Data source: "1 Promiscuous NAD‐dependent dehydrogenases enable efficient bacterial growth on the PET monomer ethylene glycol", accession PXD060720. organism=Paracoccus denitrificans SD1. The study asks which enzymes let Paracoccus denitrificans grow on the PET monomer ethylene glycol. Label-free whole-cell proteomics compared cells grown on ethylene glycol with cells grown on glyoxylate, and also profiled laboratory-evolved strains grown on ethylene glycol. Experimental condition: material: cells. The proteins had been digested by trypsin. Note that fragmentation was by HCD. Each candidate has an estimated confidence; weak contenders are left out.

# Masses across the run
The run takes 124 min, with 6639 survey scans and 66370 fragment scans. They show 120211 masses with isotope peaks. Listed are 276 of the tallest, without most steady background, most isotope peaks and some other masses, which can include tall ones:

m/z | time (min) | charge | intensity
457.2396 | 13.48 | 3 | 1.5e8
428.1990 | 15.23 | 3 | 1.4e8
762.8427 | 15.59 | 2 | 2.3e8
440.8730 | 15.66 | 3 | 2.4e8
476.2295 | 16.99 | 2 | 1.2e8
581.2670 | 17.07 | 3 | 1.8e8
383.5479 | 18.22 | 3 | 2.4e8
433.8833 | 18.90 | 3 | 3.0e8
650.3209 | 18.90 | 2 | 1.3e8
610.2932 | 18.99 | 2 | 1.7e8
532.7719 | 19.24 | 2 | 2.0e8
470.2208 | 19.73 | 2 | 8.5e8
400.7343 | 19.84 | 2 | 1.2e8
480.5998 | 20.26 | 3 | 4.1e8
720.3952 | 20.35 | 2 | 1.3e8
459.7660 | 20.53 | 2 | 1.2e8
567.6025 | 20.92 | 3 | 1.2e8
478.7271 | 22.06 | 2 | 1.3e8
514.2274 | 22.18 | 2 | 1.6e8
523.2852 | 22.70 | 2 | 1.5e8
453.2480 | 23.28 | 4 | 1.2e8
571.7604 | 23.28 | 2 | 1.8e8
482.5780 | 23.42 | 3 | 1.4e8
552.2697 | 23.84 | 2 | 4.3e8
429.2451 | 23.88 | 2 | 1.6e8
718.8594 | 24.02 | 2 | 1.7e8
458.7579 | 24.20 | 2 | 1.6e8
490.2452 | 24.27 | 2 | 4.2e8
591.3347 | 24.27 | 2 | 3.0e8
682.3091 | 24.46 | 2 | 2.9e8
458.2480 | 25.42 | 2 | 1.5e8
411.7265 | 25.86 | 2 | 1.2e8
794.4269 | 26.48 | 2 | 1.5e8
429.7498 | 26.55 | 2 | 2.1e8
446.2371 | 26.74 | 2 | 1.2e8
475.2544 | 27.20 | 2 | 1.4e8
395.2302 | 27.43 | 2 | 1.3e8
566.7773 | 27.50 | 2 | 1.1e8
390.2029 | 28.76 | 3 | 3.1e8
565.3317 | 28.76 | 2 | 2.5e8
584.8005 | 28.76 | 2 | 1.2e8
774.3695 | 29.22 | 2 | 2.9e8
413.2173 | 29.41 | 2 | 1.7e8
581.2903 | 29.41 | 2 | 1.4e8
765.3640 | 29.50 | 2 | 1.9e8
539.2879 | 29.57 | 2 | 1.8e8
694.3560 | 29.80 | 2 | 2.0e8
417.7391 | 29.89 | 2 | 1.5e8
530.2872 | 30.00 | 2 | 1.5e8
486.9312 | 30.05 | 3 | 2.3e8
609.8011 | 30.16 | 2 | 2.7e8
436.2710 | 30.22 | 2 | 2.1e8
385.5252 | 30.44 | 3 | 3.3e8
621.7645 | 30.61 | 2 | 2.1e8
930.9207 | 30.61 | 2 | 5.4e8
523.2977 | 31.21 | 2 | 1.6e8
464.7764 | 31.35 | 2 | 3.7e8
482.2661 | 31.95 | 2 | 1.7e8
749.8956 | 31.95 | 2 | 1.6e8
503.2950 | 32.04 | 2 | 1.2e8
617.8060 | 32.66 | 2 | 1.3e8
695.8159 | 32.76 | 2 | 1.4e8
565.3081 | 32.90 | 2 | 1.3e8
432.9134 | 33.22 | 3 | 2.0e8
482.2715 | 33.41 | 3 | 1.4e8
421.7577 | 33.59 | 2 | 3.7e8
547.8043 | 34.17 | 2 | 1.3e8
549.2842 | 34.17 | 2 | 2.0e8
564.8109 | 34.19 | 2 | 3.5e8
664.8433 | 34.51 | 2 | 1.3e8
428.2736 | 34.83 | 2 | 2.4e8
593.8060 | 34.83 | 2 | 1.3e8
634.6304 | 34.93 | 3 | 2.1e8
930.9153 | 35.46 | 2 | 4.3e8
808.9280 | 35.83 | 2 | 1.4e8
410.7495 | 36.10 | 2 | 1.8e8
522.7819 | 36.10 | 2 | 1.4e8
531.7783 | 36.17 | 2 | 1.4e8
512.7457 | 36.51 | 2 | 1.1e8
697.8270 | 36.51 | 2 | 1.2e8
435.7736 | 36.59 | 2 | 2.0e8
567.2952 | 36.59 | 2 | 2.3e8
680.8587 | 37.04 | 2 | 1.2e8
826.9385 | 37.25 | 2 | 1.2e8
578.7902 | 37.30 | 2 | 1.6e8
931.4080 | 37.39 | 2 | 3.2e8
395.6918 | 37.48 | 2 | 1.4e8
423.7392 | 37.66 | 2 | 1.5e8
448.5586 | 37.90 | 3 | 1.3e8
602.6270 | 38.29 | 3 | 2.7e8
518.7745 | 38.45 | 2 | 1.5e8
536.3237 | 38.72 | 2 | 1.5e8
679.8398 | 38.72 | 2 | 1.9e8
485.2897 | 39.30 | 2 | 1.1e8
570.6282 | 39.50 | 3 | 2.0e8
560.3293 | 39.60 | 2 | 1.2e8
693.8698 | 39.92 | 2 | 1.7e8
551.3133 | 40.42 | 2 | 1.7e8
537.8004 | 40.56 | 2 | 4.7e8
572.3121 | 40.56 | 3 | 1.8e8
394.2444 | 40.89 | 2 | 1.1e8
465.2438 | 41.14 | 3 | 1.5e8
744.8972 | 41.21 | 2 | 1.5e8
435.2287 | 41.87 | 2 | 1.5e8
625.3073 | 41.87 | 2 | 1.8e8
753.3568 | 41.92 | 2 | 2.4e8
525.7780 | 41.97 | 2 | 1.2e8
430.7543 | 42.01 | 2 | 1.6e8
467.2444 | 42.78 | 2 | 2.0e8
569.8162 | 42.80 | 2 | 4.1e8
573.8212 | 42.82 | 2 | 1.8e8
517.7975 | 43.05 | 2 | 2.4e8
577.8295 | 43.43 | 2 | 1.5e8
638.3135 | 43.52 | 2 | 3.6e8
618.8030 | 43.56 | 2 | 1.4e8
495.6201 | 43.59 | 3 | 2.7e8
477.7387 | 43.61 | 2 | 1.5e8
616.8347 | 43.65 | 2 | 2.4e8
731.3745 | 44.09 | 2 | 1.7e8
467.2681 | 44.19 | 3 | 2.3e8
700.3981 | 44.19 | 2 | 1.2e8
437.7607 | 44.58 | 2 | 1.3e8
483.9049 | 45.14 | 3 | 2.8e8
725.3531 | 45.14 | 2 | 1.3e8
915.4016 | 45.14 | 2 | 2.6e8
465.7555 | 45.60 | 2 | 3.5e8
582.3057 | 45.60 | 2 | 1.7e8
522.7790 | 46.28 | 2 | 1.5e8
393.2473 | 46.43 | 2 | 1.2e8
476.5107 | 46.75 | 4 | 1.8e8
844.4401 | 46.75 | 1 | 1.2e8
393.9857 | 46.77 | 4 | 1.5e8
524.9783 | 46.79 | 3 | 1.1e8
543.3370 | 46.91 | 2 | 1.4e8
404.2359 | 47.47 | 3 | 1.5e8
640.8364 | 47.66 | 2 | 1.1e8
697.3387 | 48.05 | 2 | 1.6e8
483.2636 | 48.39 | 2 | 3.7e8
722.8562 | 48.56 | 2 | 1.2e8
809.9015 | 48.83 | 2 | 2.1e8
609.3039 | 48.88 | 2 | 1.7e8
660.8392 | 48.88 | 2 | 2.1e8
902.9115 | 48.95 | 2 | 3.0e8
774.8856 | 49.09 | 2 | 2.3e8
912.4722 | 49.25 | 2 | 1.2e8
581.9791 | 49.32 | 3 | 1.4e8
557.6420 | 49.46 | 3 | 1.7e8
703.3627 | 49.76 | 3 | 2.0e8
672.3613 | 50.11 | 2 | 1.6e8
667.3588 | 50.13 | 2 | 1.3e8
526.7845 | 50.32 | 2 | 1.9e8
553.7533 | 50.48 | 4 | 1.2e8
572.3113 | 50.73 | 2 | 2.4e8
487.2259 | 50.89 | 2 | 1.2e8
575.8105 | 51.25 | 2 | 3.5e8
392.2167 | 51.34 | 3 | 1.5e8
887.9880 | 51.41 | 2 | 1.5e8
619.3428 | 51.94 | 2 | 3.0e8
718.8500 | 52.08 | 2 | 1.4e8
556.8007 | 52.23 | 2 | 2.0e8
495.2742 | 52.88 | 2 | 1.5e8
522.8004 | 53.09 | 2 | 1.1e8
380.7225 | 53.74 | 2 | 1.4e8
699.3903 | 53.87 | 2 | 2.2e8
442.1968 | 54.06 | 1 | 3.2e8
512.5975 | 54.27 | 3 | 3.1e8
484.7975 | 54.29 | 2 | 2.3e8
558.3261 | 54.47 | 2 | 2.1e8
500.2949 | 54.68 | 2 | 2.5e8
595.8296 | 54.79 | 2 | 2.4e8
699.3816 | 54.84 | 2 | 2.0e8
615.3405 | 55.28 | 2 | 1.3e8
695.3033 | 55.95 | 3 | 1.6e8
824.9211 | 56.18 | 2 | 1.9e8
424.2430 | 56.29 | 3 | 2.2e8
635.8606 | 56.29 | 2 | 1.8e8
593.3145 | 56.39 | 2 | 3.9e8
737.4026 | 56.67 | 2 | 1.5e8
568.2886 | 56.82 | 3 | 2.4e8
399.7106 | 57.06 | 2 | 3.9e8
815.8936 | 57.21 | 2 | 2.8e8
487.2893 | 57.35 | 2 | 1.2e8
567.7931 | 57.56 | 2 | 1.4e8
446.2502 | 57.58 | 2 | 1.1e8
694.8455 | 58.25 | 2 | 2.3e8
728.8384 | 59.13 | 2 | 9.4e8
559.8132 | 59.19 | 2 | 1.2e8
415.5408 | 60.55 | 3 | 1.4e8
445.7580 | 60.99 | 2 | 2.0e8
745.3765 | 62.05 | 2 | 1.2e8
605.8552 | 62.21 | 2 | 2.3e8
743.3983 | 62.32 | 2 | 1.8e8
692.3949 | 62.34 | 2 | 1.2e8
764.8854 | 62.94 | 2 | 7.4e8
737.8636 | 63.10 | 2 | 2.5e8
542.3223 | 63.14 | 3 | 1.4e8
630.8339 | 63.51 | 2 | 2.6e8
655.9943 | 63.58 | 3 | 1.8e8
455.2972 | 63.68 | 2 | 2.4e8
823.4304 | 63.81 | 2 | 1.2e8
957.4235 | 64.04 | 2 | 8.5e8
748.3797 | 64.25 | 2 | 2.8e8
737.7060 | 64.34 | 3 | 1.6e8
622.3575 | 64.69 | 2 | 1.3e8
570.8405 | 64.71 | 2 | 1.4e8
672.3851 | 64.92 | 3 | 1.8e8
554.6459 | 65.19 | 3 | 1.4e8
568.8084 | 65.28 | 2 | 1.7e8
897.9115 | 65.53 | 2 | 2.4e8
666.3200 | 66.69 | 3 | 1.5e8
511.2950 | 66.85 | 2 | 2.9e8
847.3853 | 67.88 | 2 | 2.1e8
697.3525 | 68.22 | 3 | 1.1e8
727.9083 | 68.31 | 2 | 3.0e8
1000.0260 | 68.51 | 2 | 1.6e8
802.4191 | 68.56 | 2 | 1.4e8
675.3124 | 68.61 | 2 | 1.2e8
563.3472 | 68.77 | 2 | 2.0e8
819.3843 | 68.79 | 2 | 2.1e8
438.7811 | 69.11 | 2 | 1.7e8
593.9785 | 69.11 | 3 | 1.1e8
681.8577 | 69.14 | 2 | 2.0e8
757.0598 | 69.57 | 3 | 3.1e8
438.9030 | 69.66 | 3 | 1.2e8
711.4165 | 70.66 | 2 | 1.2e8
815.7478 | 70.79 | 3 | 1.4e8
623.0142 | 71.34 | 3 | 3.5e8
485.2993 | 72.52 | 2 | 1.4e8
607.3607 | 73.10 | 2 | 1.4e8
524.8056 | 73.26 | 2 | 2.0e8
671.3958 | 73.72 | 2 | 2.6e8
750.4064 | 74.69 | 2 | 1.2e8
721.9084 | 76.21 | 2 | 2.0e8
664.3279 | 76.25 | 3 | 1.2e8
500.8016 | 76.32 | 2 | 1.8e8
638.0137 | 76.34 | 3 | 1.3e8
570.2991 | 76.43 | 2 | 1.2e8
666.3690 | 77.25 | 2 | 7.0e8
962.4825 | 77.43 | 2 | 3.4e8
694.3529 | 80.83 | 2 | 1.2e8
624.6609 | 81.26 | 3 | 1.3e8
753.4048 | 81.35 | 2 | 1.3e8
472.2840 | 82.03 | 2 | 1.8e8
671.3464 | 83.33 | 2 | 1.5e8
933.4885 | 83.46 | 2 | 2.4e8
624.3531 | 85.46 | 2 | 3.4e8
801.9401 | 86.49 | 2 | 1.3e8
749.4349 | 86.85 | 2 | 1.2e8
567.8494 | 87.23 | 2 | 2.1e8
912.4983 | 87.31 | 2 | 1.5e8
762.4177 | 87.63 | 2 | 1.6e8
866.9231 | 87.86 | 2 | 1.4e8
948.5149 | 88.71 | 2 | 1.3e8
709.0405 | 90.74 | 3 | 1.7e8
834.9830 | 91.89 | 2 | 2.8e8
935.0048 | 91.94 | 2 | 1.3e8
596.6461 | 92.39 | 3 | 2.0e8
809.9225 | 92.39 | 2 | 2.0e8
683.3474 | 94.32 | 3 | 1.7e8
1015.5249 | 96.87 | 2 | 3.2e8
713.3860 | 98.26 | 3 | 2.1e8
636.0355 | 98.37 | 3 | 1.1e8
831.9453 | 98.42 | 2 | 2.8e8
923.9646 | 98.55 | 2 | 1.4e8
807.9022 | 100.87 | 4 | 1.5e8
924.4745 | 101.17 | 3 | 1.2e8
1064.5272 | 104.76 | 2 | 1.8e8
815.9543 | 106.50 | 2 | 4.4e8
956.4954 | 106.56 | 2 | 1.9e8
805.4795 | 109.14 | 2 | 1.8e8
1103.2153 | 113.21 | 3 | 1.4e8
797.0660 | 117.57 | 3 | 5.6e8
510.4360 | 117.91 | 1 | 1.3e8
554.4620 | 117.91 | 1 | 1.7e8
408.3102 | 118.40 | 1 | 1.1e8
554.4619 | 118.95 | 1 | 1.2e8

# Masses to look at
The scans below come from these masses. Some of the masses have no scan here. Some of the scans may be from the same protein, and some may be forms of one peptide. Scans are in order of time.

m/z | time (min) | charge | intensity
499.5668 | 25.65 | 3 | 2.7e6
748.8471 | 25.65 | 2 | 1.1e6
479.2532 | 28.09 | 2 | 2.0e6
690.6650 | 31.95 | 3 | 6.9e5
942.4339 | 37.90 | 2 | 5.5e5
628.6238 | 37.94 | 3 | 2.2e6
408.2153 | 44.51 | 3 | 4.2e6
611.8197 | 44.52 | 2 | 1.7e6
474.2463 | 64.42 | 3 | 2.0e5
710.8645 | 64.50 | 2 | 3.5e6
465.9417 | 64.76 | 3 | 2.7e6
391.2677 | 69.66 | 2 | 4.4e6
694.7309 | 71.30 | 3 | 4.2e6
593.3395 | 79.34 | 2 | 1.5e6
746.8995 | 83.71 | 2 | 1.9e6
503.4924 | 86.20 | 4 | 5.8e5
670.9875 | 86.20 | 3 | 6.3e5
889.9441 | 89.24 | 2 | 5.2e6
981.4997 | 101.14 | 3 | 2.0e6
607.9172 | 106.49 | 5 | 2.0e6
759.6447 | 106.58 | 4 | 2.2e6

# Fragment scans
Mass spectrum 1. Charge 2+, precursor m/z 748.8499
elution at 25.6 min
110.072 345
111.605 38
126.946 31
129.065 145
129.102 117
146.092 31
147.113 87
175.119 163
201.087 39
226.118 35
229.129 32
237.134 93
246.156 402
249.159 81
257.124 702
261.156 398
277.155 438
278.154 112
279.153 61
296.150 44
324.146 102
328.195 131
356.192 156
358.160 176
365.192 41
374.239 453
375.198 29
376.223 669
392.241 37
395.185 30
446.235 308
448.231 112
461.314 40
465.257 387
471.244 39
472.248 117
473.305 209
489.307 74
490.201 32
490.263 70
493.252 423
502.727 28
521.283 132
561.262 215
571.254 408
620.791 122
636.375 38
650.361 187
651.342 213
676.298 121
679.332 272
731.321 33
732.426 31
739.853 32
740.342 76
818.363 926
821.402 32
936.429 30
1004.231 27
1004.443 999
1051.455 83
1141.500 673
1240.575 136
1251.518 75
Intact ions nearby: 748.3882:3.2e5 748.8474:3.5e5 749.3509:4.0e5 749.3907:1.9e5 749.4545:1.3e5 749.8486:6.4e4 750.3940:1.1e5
Fragment annotation:
y(1): 175.12
y(2): 246.16
y(3): 375.20
y(4): 446.24
y(5): 561.26
y(6): 676.30
y(8): 818.36
y(9): 1004.44
y(9)^2: 502.73
y(10): 1141.50
y(10)^2: 571.25
y(11): 1240.58
y(11)^2: 620.79
b(2): 129.07
b(3): 257.12
b(4): 356.19
b(5): 493.25
b(6): 679.33
b(8): 821.40
b(9): 936.43
b(10): 1051.46
a(3): 229.13
a(4): 328.20
a(5): 465.26
p-NH3^2: 740.34
int(AE): 201.09
int(VH): 237.13
int(HW-CO): 296.15
int(HW): 324.15
int(QVH): 365.19
int(HWA): 395.19
H immonium: 110.07
Top hit: GAQVHWAADDAEAR - 0.99
Source protein: Iron-sulfur cluster binding protein (Pden_2925, A1B665)

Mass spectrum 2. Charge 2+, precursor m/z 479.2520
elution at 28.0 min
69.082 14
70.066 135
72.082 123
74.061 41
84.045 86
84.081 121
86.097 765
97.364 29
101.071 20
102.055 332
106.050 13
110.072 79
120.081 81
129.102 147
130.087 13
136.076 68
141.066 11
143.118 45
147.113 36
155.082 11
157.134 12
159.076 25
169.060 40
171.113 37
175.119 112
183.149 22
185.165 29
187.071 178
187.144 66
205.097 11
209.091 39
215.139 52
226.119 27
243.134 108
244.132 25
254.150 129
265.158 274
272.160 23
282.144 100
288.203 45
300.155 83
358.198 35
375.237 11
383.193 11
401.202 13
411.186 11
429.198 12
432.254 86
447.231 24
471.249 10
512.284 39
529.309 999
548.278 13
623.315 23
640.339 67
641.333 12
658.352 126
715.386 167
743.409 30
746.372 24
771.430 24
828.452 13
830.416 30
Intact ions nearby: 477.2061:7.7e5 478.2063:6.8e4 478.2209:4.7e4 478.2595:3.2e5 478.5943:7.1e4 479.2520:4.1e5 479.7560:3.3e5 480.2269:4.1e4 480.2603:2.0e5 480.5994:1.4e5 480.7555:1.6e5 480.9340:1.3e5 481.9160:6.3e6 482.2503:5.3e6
Fragment annotation:
y(1): 175.12
y(2): 288.20
y(3): 375.24
y(4): 432.25
y(5): 529.31
y(5)^2: 265.16
y(6): 658.35
y(7): 771.43
y(8): 828.45
b(2): 187.07
b(3): 300.16
b(4): 429.20
y(5)-NH3: 512.28
y(6)-H2O: 640.34
b(2)-H2O: 169.06
b(3)-H2O: 282.14
b(4)-H2O: 411.19
a(1): 102.06
a(2): 159.08
a(3): 272.16
a(4): 401.20
int(GL-CO): 143.12
int(PG): 155.08
int(GL): 171.11
int(LE-CO): 215.14
int(LE): 243.13
P immonium: 70.07
E-H2O immonium: 84.05
L/I immonium: 86.10
Top hit: EGLEPGSIR - 0.99
Source protein: Iron-sulfur cluster binding protein (Pden_2925, A1B665)

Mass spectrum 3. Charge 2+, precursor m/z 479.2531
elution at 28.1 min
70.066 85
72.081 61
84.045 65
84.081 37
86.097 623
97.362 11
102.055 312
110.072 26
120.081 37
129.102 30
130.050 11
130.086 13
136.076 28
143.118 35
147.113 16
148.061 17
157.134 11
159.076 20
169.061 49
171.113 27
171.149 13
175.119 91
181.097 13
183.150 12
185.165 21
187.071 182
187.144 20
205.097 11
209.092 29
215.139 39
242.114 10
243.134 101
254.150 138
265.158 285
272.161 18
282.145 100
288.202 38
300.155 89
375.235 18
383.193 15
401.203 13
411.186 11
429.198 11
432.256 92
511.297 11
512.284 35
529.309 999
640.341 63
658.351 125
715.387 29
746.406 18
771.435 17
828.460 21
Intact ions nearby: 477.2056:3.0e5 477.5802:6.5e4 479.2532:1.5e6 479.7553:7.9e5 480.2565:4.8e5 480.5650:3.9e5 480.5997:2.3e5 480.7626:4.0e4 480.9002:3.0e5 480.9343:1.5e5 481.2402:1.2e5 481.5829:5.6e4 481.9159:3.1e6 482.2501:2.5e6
Same precursor as scan 2 and at about the same time. The peaks in common include that scan's y(2), y(3), y(4), y(5), y(5)^2, y(6), y(7) and y(8).
Fragment annotation:
y(1): 175.12
y(2): 288.20
y(3): 375.24
y(4): 432.26
y(5): 529.31
y(5)^2: 265.16
y(6): 658.35
y(7): 771.44
y(8): 828.46
b(2): 187.07
b(3): 300.16
b(4): 429.20
y(5)-H2O: 511.30
y(5)-NH3: 512.28
y(6)-H2O: 640.34
b(2)-H2O: 169.06
b(3)-H2O: 282.15
b(4)-H2O: 411.19
a(1): 102.06
a(2): 159.08
a(3): 272.16
a(4): 401.20
int(GL-CO): 143.12
int(GL): 171.11
int(LE-CO): 215.14
int(PGS): 242.11
int(LE): 243.13
P immonium: 70.07
E-H2O immonium: 84.05
L/I immonium: 86.10
Top hit: EGLEPGSIR - 0.99
Source protein: Iron-sulfur cluster binding protein (Pden_2925, A1B665)

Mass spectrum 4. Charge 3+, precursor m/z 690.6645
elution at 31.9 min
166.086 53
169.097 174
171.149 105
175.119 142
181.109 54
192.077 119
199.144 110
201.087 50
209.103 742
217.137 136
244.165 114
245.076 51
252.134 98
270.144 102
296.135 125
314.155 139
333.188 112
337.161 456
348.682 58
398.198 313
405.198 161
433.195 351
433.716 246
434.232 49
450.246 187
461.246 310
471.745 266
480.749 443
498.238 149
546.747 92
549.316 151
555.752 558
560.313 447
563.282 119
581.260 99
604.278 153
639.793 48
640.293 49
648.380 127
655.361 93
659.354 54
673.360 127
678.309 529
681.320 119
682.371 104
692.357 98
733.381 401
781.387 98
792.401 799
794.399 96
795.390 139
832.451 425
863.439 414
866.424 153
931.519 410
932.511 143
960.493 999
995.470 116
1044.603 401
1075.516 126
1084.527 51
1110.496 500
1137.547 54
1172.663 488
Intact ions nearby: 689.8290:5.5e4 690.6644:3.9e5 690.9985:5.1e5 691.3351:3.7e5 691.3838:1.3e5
Fragment annotation:
y(1): 175.12
y(3): 333.19
y(4): 461.25
y(5): 560.31
y(7): 792.40
y(8): 863.44
y(9): 960.49
y(9)^2: 480.75
y(10): 1075.52
b(3): 296.14
b(4): 433.20
b(6)^2: 314.16
b(8): 795.39
b(8)^2: 398.20
b(9): 866.42
b(9)^2: 433.72
b(10): 995.47
b(10)^2: 498.24
b(11): 1110.50
b(11)^2: 555.75
b(12)^2: 604.28
b(13)^2: 639.79
y(9)-H2O^2: 471.75
b(11)-H2O^2: 546.75
b(14)-H2O^2: 681.32
a(4): 405.20
int(PA): 169.10
int(AE): 201.09
int(ED): 245.08
int(PAT-H2O): 252.13
int(PAT): 270.14
int(PPPAAE): 563.28
int(PPAAED): 581.26
b(13)^2 iso1: 640.29
Top hit: TGHHPPPAAEDPATMVQSAR - 0.99
Source protein: Iron-sulfur cluster binding protein (Pden_2925, A1B665)
Looks chimeric with: AHQLVVGESATIR [z=2] - b(2) 209.10, b(3) 337.16, b(4) 450.25, b(5) 549.32, b(6) 648.38, y(7) 733.38, y(8) 832.45, y(9) 931.52, y(10) 1044.60, y(11) 1172.66

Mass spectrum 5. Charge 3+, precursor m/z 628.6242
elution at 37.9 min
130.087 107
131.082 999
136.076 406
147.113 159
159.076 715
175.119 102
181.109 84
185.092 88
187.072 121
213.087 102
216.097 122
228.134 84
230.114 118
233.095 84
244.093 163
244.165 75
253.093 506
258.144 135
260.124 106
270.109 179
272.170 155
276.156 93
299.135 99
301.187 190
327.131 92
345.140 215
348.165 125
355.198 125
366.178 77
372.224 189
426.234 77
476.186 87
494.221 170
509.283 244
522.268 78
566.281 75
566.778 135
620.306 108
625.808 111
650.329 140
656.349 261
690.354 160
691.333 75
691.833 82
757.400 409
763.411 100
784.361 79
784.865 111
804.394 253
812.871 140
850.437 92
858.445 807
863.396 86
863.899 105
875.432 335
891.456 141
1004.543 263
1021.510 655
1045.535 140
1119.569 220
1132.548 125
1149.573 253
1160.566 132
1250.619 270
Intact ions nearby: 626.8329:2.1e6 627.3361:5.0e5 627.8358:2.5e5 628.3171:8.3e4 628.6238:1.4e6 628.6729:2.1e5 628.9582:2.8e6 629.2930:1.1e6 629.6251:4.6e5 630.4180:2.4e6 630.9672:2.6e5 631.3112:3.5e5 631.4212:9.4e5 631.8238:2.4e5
Fragment annotation:
y(1): 147.11
y(2): 244.17
y(3): 301.19
y(4): 372.22
y(5): 509.28
y(6): 656.35
y(7): 757.40
y(8): 858.45
y(9): 1021.51
y(10): 1149.57
y(11): 1250.62
y(11)^2: 625.81
y(12)^2: 691.33
y(14)^2: 784.36
y(15)^2: 812.87
y(16)^2: 863.40
b(2): 159.08
b(3): 260.12
y(1)-NH3: 130.09
y(4)-NH3: 355.20
y(10)-NH3: 1132.55
y(10)-H2O^2: 566.28
y(10)-NH3^2: 566.78
b(4)-H2O: 299.14
a(2): 131.08
int(GE): 187.07
int(TGG): 216.10
int(TQ): 230.11
int(MT): 233.10
int(GGE): 244.09
int(TGGE): 345.14
int(TQYT): 494.22
Y immonium: 136.08
y(12)^2 iso1: 691.83
y(14)^2 iso1: 784.87
y(16)^2 iso1: 863.90
Top hit: SATGGEMTQYTTFHAGPK - 0.99
Source protein: Iron-sulfur cluster binding protein (Pden_2925, A1B665)

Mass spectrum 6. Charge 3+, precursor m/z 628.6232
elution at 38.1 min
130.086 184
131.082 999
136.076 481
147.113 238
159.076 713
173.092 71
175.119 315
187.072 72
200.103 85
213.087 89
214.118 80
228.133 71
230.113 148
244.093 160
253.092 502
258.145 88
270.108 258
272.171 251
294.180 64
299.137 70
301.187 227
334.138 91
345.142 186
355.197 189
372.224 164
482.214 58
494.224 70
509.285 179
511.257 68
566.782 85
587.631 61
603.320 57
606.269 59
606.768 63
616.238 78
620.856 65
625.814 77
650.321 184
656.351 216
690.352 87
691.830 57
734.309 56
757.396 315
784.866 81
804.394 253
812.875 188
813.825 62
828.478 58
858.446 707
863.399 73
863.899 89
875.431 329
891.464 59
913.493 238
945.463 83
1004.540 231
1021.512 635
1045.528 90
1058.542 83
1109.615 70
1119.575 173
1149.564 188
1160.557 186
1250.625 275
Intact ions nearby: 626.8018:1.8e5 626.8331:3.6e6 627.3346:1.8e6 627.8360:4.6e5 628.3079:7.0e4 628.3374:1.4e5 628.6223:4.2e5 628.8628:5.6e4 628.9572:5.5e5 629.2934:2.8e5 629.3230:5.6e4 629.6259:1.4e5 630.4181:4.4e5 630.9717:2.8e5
The same precursor as scan 5 and at about the same time. Shared peaks include that scan's y(7), y(8), y(9), y(10), y(11), y(11)^2, y(15)^2 and y(16)^2.
Fragment annotation:
y(1): 147.11
y(3): 301.19
y(4): 372.22
y(5): 509.29
y(6): 656.35
y(7): 757.40
y(8): 858.45
y(9): 1021.51
y(9)^2: 511.26
y(10): 1149.56
y(11): 1250.63
y(11)^2: 625.81
y(15)^2: 812.88
y(16)^2: 863.40
b(2): 159.08
y(1)-NH3: 130.09
y(4)-NH3: 355.20
b(4)-H2O: 299.14
b(7)-H2O: 616.24
a(2): 131.08
int(AT): 173.09
int(GE): 187.07
int(TQ): 230.11
int(GGE): 244.09
int(TGGE): 345.14
int(TQYT): 494.22
Y immonium: 136.08
y(16)^2 iso1: 863.90
Top hit: SATGGEMTQYTTFHAGPK - 0.99
Source protein: Iron-sulfur cluster binding protein (Pden_2925, A1B665)

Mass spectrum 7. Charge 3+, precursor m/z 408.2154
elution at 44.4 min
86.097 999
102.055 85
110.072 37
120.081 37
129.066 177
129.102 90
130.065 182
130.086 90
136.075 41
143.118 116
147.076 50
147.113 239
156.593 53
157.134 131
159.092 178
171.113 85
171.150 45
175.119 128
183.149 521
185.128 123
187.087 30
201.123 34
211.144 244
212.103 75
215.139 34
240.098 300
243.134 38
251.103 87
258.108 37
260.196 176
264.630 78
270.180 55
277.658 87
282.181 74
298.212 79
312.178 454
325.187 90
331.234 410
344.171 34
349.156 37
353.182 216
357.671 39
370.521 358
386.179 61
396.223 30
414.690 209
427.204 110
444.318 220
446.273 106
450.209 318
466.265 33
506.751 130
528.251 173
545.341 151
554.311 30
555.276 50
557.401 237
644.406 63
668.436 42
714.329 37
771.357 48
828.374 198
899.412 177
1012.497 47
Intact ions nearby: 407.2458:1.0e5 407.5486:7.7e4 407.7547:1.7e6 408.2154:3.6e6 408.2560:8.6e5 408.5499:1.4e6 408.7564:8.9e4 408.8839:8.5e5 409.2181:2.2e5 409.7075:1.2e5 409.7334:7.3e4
Fragment annotation:
y(1): 175.12
y(2): 312.18
y(2)^2: 156.59
y(3): 427.20
y(4): 528.25
y(4)^2: 264.63
y(5): 714.33
y(5)^2: 357.67
y(6): 771.36
y(6)^2: 386.18
y(7): 828.37
y(7)^2: 414.69
y(8): 899.41
y(8)^2: 450.21
y(9): 1012.50
y(9)^2: 506.75
y(10)^2: 555.28
y(10)^3: 370.52
b(2): 211.14
y(5)-NH3^2: 349.16
a(2): 183.15
int(AG): 129.07
int(LA-CO): 157.13
int(LA): 185.13
int(PLA): 282.18
int(PLAGG): 396.22
L/I immonium: 86.10
H immonium: 110.07
W immonium: 159.09
Top hit: LPLAGGWTDHR - 0.99
Source protein: Iron-sulfur cluster binding protein (Pden_2925, A1B665)

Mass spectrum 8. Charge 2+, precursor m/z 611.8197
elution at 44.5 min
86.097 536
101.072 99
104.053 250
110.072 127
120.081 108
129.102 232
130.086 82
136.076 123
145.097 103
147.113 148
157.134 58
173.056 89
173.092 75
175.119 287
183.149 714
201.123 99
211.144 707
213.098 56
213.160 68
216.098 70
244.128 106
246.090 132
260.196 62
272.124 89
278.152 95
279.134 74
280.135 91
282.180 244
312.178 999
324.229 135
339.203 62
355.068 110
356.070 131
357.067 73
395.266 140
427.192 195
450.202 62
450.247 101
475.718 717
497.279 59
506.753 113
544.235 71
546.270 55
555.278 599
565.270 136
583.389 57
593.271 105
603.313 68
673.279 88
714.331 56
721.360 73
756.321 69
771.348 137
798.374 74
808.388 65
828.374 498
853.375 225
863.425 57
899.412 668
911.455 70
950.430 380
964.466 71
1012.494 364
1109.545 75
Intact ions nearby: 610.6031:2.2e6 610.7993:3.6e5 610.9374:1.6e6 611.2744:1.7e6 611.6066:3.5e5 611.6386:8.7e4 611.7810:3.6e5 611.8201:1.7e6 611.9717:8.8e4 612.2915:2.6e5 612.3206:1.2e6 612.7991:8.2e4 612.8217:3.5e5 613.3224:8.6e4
Same neutral mass as scan 7, at another charge and at about the same time. Recurring here: scan 7's y(2), y(5), y(6), y(7), y(8), y(9), y(9)^2 and y(10)^2.
Fragment annotation:
y(1): 175.12
y(2): 312.18
y(5): 714.33
y(6): 771.35
y(7): 828.37
y(8): 899.41
y(9): 1012.49
y(9)^2: 506.75
y(10): 1109.55
y(10)^2: 555.28
b(2): 211.14
b(3): 324.23
b(4): 395.27
b(9): 911.46
y(10)-H2O^2: 546.27
a(2): 183.15
int(PLA): 282.18
int(PLAG): 339.20
L/I immonium: 86.10
H immonium: 110.07
Top hit: LPLAGGWTDHR - 0.99
Source protein: Iron-sulfur cluster binding protein (Pden_2925, A1B665)

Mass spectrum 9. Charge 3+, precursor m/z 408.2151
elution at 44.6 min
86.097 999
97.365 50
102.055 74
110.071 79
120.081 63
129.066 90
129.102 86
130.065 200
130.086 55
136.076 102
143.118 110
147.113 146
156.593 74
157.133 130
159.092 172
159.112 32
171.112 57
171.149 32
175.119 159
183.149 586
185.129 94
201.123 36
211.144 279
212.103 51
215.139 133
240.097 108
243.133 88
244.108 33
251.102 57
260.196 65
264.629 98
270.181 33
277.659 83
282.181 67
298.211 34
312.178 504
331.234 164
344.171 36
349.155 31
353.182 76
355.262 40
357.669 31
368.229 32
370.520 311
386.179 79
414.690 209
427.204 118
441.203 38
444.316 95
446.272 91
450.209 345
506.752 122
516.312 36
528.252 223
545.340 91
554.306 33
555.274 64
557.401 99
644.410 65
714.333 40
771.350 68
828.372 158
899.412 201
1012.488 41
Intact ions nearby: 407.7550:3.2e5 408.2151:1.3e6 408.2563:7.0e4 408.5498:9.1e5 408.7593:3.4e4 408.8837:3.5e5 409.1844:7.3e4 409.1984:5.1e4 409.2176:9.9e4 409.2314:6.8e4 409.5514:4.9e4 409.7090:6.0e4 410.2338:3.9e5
The same precursor as scan 7 and at about the same time. Recurring here: that scan's y(7), y(7)^2, y(8), y(8)^2, y(9), y(9)^2, y(10)^2 and y(10)^3.
Fragment annotation:
y(1): 175.12
y(2): 312.18
y(2)^2: 156.59
y(3): 427.20
y(4): 528.25
y(4)^2: 264.63
y(5): 714.33
y(5)^2: 357.67
y(6): 771.35
y(6)^2: 386.18
y(7): 828.37
y(7)^2: 414.69
y(8): 899.41
y(8)^2: 450.21
y(9): 1012.49
y(9)^2: 506.75
y(10)^2: 555.27
y(10)^3: 370.52
b(2): 211.14
y(5)-NH3^2: 349.16
y(8)-H2O^2: 441.20
a(2): 183.15
int(AG): 129.07
int(LA-CO): 157.13
int(LA): 185.13
int(GW): 244.11
int(PLA): 282.18
L/I immonium: 86.10
H immonium: 110.07
W immonium: 159.09
Top hit: LPLAGGWTDHR - 0.99
Source protein: Iron-sulfur cluster binding protein (Pden_2925, A1B665)

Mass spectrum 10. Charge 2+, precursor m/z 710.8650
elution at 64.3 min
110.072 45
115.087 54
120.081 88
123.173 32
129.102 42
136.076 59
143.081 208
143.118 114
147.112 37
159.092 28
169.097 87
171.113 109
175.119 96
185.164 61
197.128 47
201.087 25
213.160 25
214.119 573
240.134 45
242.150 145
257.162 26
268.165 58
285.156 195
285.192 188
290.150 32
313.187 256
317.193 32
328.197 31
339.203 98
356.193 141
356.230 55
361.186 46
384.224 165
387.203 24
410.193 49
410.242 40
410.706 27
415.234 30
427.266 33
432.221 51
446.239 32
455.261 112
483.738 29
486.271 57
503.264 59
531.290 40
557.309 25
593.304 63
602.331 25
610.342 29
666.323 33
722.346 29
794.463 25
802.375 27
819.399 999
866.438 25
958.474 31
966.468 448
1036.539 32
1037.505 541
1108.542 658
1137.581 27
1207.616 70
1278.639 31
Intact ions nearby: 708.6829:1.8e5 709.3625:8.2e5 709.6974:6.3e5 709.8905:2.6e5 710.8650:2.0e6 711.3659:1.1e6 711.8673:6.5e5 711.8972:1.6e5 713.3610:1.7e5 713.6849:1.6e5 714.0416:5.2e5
Fragment annotation:
y(1): 175.12
y(3): 317.19
y(4): 446.24
y(5): 593.30
y(6): 722.35
y(7): 819.40
y(8): 966.47
y(8)^2: 483.74
y(9): 1037.51
y(10): 1108.54
y(11): 1207.62
y(12): 1278.64
b(2): 143.08
b(3): 214.12
b(4): 313.19
b(5): 384.22
b(6): 455.26
b(7): 602.33
y(7)-NH3: 802.38
a(2): 115.09
a(4): 285.19
a(5): 356.23
a(6): 427.27
int(AV-CO): 143.12
int(AV): 171.11
int(EA): 201.09
int(AAV): 242.15
int(AAF): 290.15
int(AAFP): 387.20
F immonium: 120.08
Top hit: AAAVAAFPEFEAAR - 0.99
Source protein: Iron-sulfur cluster binding protein (Pden_2925, A1B665)

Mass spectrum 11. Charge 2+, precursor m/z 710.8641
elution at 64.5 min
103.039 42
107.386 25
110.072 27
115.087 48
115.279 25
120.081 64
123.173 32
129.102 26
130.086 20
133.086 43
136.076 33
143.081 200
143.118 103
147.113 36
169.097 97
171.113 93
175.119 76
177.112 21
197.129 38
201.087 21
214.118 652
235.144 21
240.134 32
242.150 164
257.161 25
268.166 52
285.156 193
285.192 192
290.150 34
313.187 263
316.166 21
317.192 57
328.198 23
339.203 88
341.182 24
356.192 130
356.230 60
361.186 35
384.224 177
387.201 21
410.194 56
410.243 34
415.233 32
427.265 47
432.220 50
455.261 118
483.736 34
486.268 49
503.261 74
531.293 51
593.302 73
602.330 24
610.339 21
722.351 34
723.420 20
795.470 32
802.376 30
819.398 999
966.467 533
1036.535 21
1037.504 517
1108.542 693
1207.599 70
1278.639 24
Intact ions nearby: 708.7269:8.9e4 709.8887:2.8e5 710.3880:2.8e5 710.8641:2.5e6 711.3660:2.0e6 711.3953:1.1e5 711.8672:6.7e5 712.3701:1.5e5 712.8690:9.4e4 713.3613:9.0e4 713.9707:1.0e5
The same precursor as scan 10 and at about the same time. The peaks in common include scan 10's y(6), y(7), y(8), y(8)^2, y(9), y(10), y(11) and y(12).
Fragment annotation:
y(1): 175.12
y(3): 317.19
y(5): 593.30
y(6): 722.35
y(7): 819.40
y(8): 966.47
y(8)^2: 483.74
y(9): 1037.50
y(10): 1108.54
y(11): 1207.60
y(12): 1278.64
b(2): 143.08
b(3): 214.12
b(4): 313.19
b(5): 384.22
b(6): 455.26
b(7): 602.33
y(7)-NH3: 802.38
a(2): 115.09
a(4): 285.19
a(5): 356.23
a(6): 427.27
int(AV-CO): 143.12
int(AV): 171.11
int(EA): 201.09
int(AAV): 242.15
int(AAF): 290.15
int(AFP): 316.17
int(AAFP): 387.20
F immonium: 120.08
Top hit: AAAVAAFPEFEAAR - 0.99
Source protein: Iron-sulfur cluster binding protein (Pden_2925, A1B665)

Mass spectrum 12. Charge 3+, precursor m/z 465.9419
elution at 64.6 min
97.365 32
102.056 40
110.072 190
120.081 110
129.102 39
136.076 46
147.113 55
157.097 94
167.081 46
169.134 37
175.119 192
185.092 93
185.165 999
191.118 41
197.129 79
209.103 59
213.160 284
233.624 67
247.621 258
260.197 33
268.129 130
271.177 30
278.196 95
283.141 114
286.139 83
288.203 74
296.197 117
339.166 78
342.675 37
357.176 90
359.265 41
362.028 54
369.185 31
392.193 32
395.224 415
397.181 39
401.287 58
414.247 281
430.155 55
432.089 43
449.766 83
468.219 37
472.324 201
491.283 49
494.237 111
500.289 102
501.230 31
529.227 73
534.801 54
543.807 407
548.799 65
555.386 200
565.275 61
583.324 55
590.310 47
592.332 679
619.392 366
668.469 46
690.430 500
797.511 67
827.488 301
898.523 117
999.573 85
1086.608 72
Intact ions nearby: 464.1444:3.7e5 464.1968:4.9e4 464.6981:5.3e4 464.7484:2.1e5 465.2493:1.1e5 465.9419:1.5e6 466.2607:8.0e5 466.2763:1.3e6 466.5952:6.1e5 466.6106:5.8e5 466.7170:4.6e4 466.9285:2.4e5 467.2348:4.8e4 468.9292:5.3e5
Fragment annotation:
y(1): 175.12
y(2): 288.20
y(3): 401.29
y(4): 472.32
y(5): 619.39
y(6): 690.43
y(7): 827.49
y(7)^2: 414.25
y(8): 898.52
y(8)^2: 449.77
y(9): 999.57
y(9)^2: 500.29
y(10): 1086.61
y(10)^2: 543.81
y(11)^2: 592.33
y(11)^3: 395.22
b(2): 213.16
y(2)-NH3: 271.18
y(9)-H2O^2: 491.28
y(10)-H2O^2: 534.80
y(11)-H2O^2: 583.32
a(2): 185.17
int(PS-CO): 157.10
int(PS-H2O): 167.08
int(VP-CO): 169.13
int(PS): 185.09
int(VP): 197.13
int(AH): 209.10
int(PST-H2O): 268.13
int(PST): 286.14
int(PSTA): 357.18
int(STAH): 397.18
int(PSTAH): 494.24
int(PSTAHA): 565.28
H immonium: 110.07
F immonium: 120.08
Top hit: LVPSTAHAFALLR - 0.99
Source protein: Iron-sulfur cluster binding protein (Pden_2925, A1B665)

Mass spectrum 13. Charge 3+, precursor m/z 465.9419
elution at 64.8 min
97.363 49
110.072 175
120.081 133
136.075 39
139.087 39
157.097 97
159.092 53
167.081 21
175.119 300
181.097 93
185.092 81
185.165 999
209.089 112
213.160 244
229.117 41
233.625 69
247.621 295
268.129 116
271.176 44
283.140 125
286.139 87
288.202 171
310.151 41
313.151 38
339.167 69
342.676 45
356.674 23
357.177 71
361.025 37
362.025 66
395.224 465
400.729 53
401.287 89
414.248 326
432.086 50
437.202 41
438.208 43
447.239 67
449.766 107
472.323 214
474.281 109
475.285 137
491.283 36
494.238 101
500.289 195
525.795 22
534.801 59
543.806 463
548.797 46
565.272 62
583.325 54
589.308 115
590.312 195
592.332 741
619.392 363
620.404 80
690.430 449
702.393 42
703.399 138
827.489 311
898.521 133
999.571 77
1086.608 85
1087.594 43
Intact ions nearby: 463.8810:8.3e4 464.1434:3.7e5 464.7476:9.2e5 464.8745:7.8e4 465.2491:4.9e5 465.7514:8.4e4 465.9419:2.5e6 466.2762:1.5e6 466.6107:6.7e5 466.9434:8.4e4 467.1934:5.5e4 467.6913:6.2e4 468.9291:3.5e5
Same precursor as scan 12 and at about the same time. Shared peaks include scan 12's y(8), y(8)^2, y(9), y(9)^2, y(10), y(10)^2, y(11)^2 and y(11)^3.
Fragment annotation:
y(1): 175.12
y(2): 288.20
y(3): 401.29
y(4): 472.32
y(5): 619.39
y(6): 690.43
y(7): 827.49
y(7)^2: 414.25
y(8): 898.52
y(8)^2: 449.77
y(9): 999.57
y(9)^2: 500.29
y(10): 1086.61
y(10)^2: 543.81
y(11)^2: 592.33
y(11)^3: 395.22
b(2): 213.16
y(2)-NH3: 271.18
y(9)-H2O^2: 491.28
y(10)-H2O^2: 534.80
y(11)-H2O^2: 583.33
a(2): 185.17
int(PS-CO): 157.10
int(PS-H2O): 167.08
int(PS): 185.09
int(PST-H2O): 268.13
int(PST): 286.14
int(TAH): 310.15
int(PSTA): 357.18
int(PSTAH): 494.24
int(PSTAHA): 565.27
H immonium: 110.07
F immonium: 120.08
Top hit: LVPSTAHAFALLR - 0.99
Source protein: Iron-sulfur cluster binding protein (Pden_2925, A1B665)

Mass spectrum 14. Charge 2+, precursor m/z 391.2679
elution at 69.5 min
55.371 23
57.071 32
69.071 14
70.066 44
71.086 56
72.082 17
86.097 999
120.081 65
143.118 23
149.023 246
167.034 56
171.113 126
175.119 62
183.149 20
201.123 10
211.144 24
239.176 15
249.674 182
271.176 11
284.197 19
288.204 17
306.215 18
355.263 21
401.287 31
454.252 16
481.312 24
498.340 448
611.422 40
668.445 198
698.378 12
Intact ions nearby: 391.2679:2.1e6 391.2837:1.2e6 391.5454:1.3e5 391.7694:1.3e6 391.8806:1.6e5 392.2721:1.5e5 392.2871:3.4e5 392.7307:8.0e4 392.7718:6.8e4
Fragment annotation:
y(1): 175.12
y(2): 288.20
y(3): 401.29
y(4): 498.34
y(4)^2: 249.67
y(5): 611.42
y(5)^2: 306.22
y(6): 668.45
b(2): 171.11
b(3): 284.20
y(2)-NH3: 271.18
y(4)-NH3: 481.31
a(2): 143.12
int(LP-CO): 183.15
int(LP): 211.14
P immonium: 70.07
L/I immonium: 86.10
Top hit: IGLPLLR - 0.99
Source protein: Iron-sulfur cluster binding protein (Pden_2925, A1B665)

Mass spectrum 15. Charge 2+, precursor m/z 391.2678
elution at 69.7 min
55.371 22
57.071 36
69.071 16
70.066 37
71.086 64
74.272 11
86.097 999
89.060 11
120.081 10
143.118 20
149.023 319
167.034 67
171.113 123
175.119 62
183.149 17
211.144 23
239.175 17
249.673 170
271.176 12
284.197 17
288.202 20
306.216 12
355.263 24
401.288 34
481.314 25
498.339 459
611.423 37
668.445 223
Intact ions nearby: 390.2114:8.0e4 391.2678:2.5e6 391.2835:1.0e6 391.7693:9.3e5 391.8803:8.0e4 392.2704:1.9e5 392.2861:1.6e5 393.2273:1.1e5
The same precursor as scan 14 and at about the same time. Shared peaks include that scan's y(1), y(2), y(3), y(4), y(4)^2, y(5), y(5)^2 and y(6).
Fragment annotation:
y(1): 175.12
y(2): 288.20
y(3): 401.29
y(4): 498.34
y(4)^2: 249.67
y(5): 611.42
y(5)^2: 306.22
y(6): 668.45
b(2): 171.11
b(3): 284.20
y(2)-NH3: 271.18
y(4)-NH3: 481.31
a(2): 143.12
int(LP-CO): 183.15
int(LP): 211.14
P immonium: 70.07
L/I immonium: 86.10
Top hit: IGLPLLR - 0.99
Source protein: Iron-sulfur cluster binding protein (Pden_2925, A1B665)

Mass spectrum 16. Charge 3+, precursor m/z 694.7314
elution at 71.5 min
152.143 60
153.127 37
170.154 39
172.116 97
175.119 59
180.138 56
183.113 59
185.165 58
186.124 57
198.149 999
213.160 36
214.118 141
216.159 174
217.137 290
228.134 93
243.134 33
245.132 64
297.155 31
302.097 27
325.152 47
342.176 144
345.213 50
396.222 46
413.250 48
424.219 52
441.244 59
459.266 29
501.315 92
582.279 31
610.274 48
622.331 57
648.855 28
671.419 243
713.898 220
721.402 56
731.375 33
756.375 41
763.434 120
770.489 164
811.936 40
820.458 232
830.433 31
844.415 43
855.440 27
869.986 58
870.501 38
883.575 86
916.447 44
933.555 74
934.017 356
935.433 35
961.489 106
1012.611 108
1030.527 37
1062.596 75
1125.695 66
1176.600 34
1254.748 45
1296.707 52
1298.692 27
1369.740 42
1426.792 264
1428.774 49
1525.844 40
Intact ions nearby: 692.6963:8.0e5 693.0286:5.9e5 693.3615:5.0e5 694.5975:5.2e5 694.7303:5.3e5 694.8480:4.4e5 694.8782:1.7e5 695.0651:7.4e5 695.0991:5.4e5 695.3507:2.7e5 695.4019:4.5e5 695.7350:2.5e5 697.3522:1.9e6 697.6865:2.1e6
Fragment annotation: no assignments
Top hit: unassigned
Several fragments fit a peptide of similar m/z: MLMNNLHPDVAENPHELVVYGGIGR [z=4] - y(1) 175.12, b(2) 245.13, y(5) 459.27, y(6) 622.33, y(7) 721.40, y(9) 933.56, y(10) 1062.60, y(12) 1296.71

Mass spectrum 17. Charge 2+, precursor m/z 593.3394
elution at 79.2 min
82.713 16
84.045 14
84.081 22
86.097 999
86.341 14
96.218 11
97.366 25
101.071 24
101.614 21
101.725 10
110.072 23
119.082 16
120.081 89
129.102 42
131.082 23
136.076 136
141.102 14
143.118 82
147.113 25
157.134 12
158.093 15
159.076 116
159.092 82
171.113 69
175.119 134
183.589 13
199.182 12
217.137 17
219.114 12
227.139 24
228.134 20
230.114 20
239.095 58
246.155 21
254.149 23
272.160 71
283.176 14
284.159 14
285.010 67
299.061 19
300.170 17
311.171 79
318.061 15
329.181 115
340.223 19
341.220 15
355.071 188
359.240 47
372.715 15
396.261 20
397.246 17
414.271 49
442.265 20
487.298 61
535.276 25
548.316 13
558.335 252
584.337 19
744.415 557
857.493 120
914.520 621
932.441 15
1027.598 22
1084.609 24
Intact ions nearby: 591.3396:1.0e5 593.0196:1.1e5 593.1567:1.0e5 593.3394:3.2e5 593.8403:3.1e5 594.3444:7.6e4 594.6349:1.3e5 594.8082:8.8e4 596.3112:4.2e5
Fragment annotation:
y(1): 175.12
y(2): 246.16
y(3): 359.24
y(4): 487.30
y(5): 558.34
y(6): 744.42
y(6)^2: 372.72
y(7): 857.49
y(8): 914.52
y(9): 1027.60
b(2): 159.08
b(3): 272.16
b(4): 329.18
b(5): 442.27
y(1)-NH3: 158.09
b(3)-H2O: 254.15
b(4)-H2O: 311.17
a(2): 131.08
a(5): 414.27
p-H2O^2: 584.34
int(GI-CO): 143.12
int(GI): 171.11
int(GIG): 228.13
int(LW): 300.17
int(GIGL): 341.22
Q-NH3 immonium: 84.05
L/I immonium: 86.10
Q immonium: 101.07
W immonium: 159.09
Top hit: TGIGLWAQLAR - 0.99
Source protein: Iron-sulfur cluster binding protein (Pden_2925, A1B665)

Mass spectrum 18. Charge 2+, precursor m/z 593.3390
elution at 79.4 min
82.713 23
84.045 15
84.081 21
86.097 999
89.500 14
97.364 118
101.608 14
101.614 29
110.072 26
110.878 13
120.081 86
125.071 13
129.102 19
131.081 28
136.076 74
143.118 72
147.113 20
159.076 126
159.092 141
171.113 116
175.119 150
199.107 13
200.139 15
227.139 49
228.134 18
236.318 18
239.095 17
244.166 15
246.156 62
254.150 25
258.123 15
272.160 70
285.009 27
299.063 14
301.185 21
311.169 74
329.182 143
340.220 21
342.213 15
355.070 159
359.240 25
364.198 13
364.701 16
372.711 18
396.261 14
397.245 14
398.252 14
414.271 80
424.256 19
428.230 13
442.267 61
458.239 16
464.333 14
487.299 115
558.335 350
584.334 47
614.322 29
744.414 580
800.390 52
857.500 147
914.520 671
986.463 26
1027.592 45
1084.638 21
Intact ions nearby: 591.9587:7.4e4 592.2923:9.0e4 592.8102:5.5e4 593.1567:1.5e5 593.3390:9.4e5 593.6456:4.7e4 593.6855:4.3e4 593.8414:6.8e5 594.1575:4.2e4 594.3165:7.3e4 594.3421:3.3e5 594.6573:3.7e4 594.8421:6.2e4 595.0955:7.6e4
Same precursor as scan 17 and at about the same time. Shared peaks include that scan's y(2), y(3), y(4), y(5), y(6), y(6)^2, y(7) and y(8).
Fragment annotation:
y(1): 175.12
y(2): 246.16
y(3): 359.24
y(4): 487.30
y(5): 558.34
y(6): 744.41
y(6)^2: 372.71
y(7): 857.50
y(8): 914.52
b(2): 159.08
b(3): 272.16
b(4): 329.18
b(5): 442.27
y(3)-NH3: 342.21
y(6)-NH3^2: 364.20
b(3)-H2O: 254.15
b(4)-H2O: 311.17
b(5)-H2O: 424.26
a(2): 131.08
a(3): 244.17
a(4): 301.19
a(5): 414.27
p-H2O^2: 584.33
int(GI-CO): 143.12
int(GI): 171.11
int(GIG): 228.13
int(WA): 258.12
int(GLWA): 428.23
Q-NH3 immonium: 84.05
L/I immonium: 86.10
W immonium: 159.09
Top hit: TGIGLWAQLAR - 0.99
Source protein: Iron-sulfur cluster binding protein (Pden_2925, A1B665)

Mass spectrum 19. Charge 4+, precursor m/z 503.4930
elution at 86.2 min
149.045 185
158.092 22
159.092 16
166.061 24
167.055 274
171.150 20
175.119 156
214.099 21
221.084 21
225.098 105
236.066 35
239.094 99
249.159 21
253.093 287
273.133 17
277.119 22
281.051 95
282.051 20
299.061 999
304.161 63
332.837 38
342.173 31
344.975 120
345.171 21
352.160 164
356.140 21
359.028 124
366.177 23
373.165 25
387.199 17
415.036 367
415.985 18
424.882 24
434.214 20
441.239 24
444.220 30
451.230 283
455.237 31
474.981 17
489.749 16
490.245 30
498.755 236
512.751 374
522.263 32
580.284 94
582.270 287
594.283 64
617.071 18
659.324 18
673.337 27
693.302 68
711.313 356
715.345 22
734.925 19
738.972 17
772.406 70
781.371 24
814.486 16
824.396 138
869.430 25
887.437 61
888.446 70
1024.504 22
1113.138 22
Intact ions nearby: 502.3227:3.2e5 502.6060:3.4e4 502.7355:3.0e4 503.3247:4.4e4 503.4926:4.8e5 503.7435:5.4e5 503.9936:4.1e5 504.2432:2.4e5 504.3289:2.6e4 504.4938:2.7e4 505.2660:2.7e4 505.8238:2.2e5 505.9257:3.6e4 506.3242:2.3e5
Fragment annotation:
y(1): 175.12
y(2): 304.16
y(4): 582.27
y(5): 711.31
y(6): 824.40
b(2): 253.09
b(3): 352.16
b(4): 451.23
b(5): 522.26
b(6): 659.32
b(7): 772.41
b(8): 887.44
b(8)^2: 444.22
b(9)^2: 512.75
b(9)^3: 342.17
b(10)^2: 594.28
b(12)^2: 715.35
y(1)-NH3: 158.09
y(5)-H2O: 693.30
b(8)-H2O: 869.43
a(2): 225.10
int(FE): 277.12
int(HLD): 366.18
Top hit: DHVVAHLDHYLEMFER - 0.99
Source protein: Iron-sulfur cluster binding protein (Pden_2925, A1B665)

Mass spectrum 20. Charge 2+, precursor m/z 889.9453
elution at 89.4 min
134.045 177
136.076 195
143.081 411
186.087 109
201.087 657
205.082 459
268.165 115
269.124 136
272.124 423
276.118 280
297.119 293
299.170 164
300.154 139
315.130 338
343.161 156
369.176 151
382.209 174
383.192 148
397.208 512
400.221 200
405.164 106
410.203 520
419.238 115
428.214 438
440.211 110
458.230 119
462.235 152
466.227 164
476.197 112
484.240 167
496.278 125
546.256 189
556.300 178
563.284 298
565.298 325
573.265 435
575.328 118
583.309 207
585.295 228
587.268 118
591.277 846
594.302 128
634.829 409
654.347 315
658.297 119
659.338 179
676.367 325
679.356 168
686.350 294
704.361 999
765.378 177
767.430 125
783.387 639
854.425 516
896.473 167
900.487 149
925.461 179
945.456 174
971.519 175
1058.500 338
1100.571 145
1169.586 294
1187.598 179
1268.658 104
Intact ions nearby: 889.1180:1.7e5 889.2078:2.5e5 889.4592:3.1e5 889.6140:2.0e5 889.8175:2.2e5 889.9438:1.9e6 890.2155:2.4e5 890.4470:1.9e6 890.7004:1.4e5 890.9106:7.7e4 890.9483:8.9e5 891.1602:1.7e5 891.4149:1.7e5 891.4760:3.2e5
Fragment annotation: no assignments
Top hit: not identified

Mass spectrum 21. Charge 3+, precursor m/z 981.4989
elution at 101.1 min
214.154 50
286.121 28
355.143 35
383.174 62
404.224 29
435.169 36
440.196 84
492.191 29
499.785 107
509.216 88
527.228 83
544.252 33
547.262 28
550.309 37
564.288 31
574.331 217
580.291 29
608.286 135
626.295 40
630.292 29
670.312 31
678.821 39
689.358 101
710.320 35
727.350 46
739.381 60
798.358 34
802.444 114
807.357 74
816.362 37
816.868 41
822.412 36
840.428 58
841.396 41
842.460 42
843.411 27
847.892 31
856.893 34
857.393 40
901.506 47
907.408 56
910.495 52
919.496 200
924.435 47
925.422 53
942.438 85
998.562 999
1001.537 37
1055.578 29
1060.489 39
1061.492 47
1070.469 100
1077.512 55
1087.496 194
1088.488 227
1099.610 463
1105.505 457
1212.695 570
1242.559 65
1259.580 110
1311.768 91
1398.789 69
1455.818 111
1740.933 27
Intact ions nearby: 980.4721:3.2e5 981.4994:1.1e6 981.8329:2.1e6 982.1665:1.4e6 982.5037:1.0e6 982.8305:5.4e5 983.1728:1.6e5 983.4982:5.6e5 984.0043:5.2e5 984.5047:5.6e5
Fragment annotation:
y(4): 404.22
y(6): 574.33
y(7): 689.36
y(8): 802.44
y(9): 901.51
y(10): 998.56
y(10)^2: 499.79
y(11): 1099.61
y(11)^2: 550.31
y(12): 1212.70
y(13): 1311.77
y(14): 1398.79
y(15): 1455.82
y(17)^2: 842.46
y(18): 1740.93
y(19)^2: 919.50
b(6): 564.29
b(7): 727.35
b(9): 841.40
b(10): 942.44
b(11): 1105.51
b(13): 1259.58
b(13)^2: 630.29
b(14)^2: 678.82
b(17)^2: 816.36
y(19)-H2O^2: 910.50
b(6)-NH3: 547.26
b(7)-NH3: 710.32
b(10)-H2O: 924.44
b(10)-NH3: 925.42
b(11)-H2O: 1087.50
b(11)-NH3: 1088.49
b(11)-H2O^2: 544.25
b(13)-NH3: 1242.56
b(14)-NH3^2: 670.31
b(17)-H2O^2: 807.36
b(18)-H2O^2: 856.89
b(18)-NH3^2: 857.39
a(2): 214.15
a(11): 1077.51
int(GPM): 286.12
int(PGPM): 383.17
int(PGPMG): 440.20
int(PGPMGS): 527.23
b(17)^2 iso1: 816.87
Top hit: QIGGHAYGGTYPGPMGSVLTPVLDGLAASR - 0.99
Source protein: Iron-sulfur cluster binding protein (Pden_2925, A1B665)

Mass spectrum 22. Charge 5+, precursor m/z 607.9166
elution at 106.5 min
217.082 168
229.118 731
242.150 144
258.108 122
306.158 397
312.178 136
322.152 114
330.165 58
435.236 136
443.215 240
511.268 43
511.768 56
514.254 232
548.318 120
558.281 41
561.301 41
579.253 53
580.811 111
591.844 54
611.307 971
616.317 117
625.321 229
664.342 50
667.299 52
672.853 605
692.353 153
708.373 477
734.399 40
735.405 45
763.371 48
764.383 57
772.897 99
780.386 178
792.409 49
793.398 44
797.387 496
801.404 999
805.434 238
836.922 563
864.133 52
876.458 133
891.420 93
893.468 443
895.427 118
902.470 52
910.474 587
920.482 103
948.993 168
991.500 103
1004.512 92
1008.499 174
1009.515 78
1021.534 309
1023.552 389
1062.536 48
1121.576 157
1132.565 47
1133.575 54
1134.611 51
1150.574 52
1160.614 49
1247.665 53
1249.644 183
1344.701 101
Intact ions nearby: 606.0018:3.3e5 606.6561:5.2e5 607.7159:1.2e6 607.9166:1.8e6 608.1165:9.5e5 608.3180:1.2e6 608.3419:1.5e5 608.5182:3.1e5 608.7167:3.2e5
Fragment annotation:
y(2): 312.18
y(3): 443.22
y(4): 514.25
y(5): 611.31
y(5)^2: 306.16
y(6): 797.39
y(7): 910.47
y(8): 1023.55
y(9): 1160.61
y(9)^2: 580.81
y(11): 1344.70
y(11)^2: 672.85
y(12)^2: 708.37
y(13)^2: 772.90
y(14)^2: 801.40
y(15)^2: 836.92
y(16)^2: 893.47
y(23)^3: 864.13
y(24)^3: 902.47
b(2): 229.12
b(3): 330.17
b(5): 558.28
b(8): 895.43
b(9): 1008.50
b(10): 1121.58
b(10)^2: 561.30
b(11): 1249.64
b(11)^2: 625.32
y(11)-NH3^2: 664.34
y(13)-NH3^2: 764.38
y(14)-H2O^2: 792.41
b(11)-H2O^2: 616.32
int(TD): 217.08
int(IQ): 242.15
int(AGE): 258.11
int(PSH): 322.15
int(PSHI): 435.24
int(PSHII): 548.32
int(PSHIIW): 734.40
int(PSHIIW) iso1: 735.41
Top hit: VETDLAEHIIQLAGEAPSHIIWPAMHR at M+1 - 0.99
Source protein: Iron-sulfur cluster binding protein (Pden_2925, A1B665)

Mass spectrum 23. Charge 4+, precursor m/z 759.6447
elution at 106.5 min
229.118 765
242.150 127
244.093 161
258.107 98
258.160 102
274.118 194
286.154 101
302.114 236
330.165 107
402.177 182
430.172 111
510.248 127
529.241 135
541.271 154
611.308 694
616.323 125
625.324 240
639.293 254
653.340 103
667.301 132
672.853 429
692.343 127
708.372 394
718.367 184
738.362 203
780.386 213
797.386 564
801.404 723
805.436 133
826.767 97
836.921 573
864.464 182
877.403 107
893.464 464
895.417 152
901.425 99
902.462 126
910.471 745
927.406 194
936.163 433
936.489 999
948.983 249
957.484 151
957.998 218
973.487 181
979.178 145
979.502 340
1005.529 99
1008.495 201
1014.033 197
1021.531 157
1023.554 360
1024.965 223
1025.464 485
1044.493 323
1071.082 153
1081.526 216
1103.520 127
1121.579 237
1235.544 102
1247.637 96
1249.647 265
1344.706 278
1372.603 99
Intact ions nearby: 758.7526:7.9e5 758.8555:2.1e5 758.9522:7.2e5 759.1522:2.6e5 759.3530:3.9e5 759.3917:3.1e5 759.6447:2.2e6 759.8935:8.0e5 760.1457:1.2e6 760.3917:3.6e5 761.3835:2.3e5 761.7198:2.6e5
Fragment annotation:
y(5): 611.31
y(6): 797.39
y(7): 910.47
y(8): 1023.55
y(10): 1247.64
y(11): 1344.71
y(11)^2: 672.85
y(12)^2: 708.37
y(14)^2: 801.40
y(15)^2: 836.92
y(16)^2: 893.46
y(17)^2: 957.48
y(18)^2: 1014.03
y(24)^3: 902.46
b(2): 229.12
b(3): 330.17
b(8): 895.42
b(9): 1008.50
b(10): 1121.58
b(11): 1249.65
b(11)^2: 625.32
y(17)-NH3^2: 948.98
y(18)-NH3^2: 1005.53
b(8)-H2O: 877.40
b(11)-H2O^2: 616.32
int(IQ): 242.15
int(AGE): 258.11
Top hit: VETDLAEHIIQLAGEAPSHIIWPAMHR at M+1 - 0.99
Source protein: Iron-sulfur cluster binding protein (Pden_2925, A1B665)

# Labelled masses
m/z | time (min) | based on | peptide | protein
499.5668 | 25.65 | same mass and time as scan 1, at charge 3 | GAQVHWAADDAEAR | Iron-sulfur cluster binding protein (A1B665)
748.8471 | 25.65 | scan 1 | GAQVHWAADDAEAR | Iron-sulfur cluster binding protein (A1B665)
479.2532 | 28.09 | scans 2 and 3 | EGLEPGSIR | Iron-sulfur cluster binding protein (A1B665)
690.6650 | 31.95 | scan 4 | TGHHPPPAAEDPATMVQSAR | Iron-sulfur cluster binding protein (A1B665)
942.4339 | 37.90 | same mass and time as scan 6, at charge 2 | SATGGEMTQYTTFHAGPK | Iron-sulfur cluster binding protein (A1B665)
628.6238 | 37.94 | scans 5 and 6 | SATGGEMTQYTTFHAGPK | Iron-sulfur cluster binding protein (A1B665)
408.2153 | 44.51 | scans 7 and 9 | LPLAGGWTDHR | Iron-sulfur cluster binding protein (A1B665)
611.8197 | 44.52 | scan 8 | LPLAGGWTDHR | Iron-sulfur cluster binding protein (A1B665)
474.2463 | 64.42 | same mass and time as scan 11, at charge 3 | AAAVAAFPEFEAAR | Iron-sulfur cluster binding protein (A1B665)
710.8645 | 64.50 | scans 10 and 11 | AAAVAAFPEFEAAR | Iron-sulfur cluster binding protein (A1B665)
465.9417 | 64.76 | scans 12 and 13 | LVPSTAHAFALLR | Iron-sulfur cluster binding protein (A1B665)
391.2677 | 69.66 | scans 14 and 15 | IGLPLLR | Iron-sulfur cluster binding protein (A1B665)
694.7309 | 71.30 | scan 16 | unknown | -
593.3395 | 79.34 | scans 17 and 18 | TGIGLWAQLAR | Iron-sulfur cluster binding protein (A1B665)
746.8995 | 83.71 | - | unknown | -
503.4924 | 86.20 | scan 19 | DHVVAHLDHYLEMFER | Iron-sulfur cluster binding protein (A1B665)
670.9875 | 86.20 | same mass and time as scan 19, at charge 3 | DHVVAHLDHYLEMFER | Iron-sulfur cluster binding protein (A1B665)
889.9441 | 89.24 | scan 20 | unknown | -
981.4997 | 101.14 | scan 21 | QIGGHAYGGTYPGPMGSVLTPVLDGLAASR | Iron-sulfur cluster binding protein (A1B665)
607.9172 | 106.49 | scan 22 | VETDLAEHIIQLAGEAPSHIIWPAMHR at M+1 | Iron-sulfur cluster binding protein (A1B665)
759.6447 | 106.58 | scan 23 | VETDLAEHIIQLAGEAPSHIIWPAMHR at M+1 | Iron-sulfur cluster binding protein (A1B665)

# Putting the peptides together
- Scans 1, 2, 3, 4, 5, 6, 7, 8, 9, 10, 11, 12, 13, 14, 15, 17, 18, 19, 21, 22 and 23: 12 peptides of Iron-sulfur cluster binding protein (Pden_2925, A1B665). These scans cover residues 38-51, 59-74, 80-93, 133-159, 170-189, 244-256, 261-278, 327-356, 392-411, 422-428 and 439-449 of its 471 residues.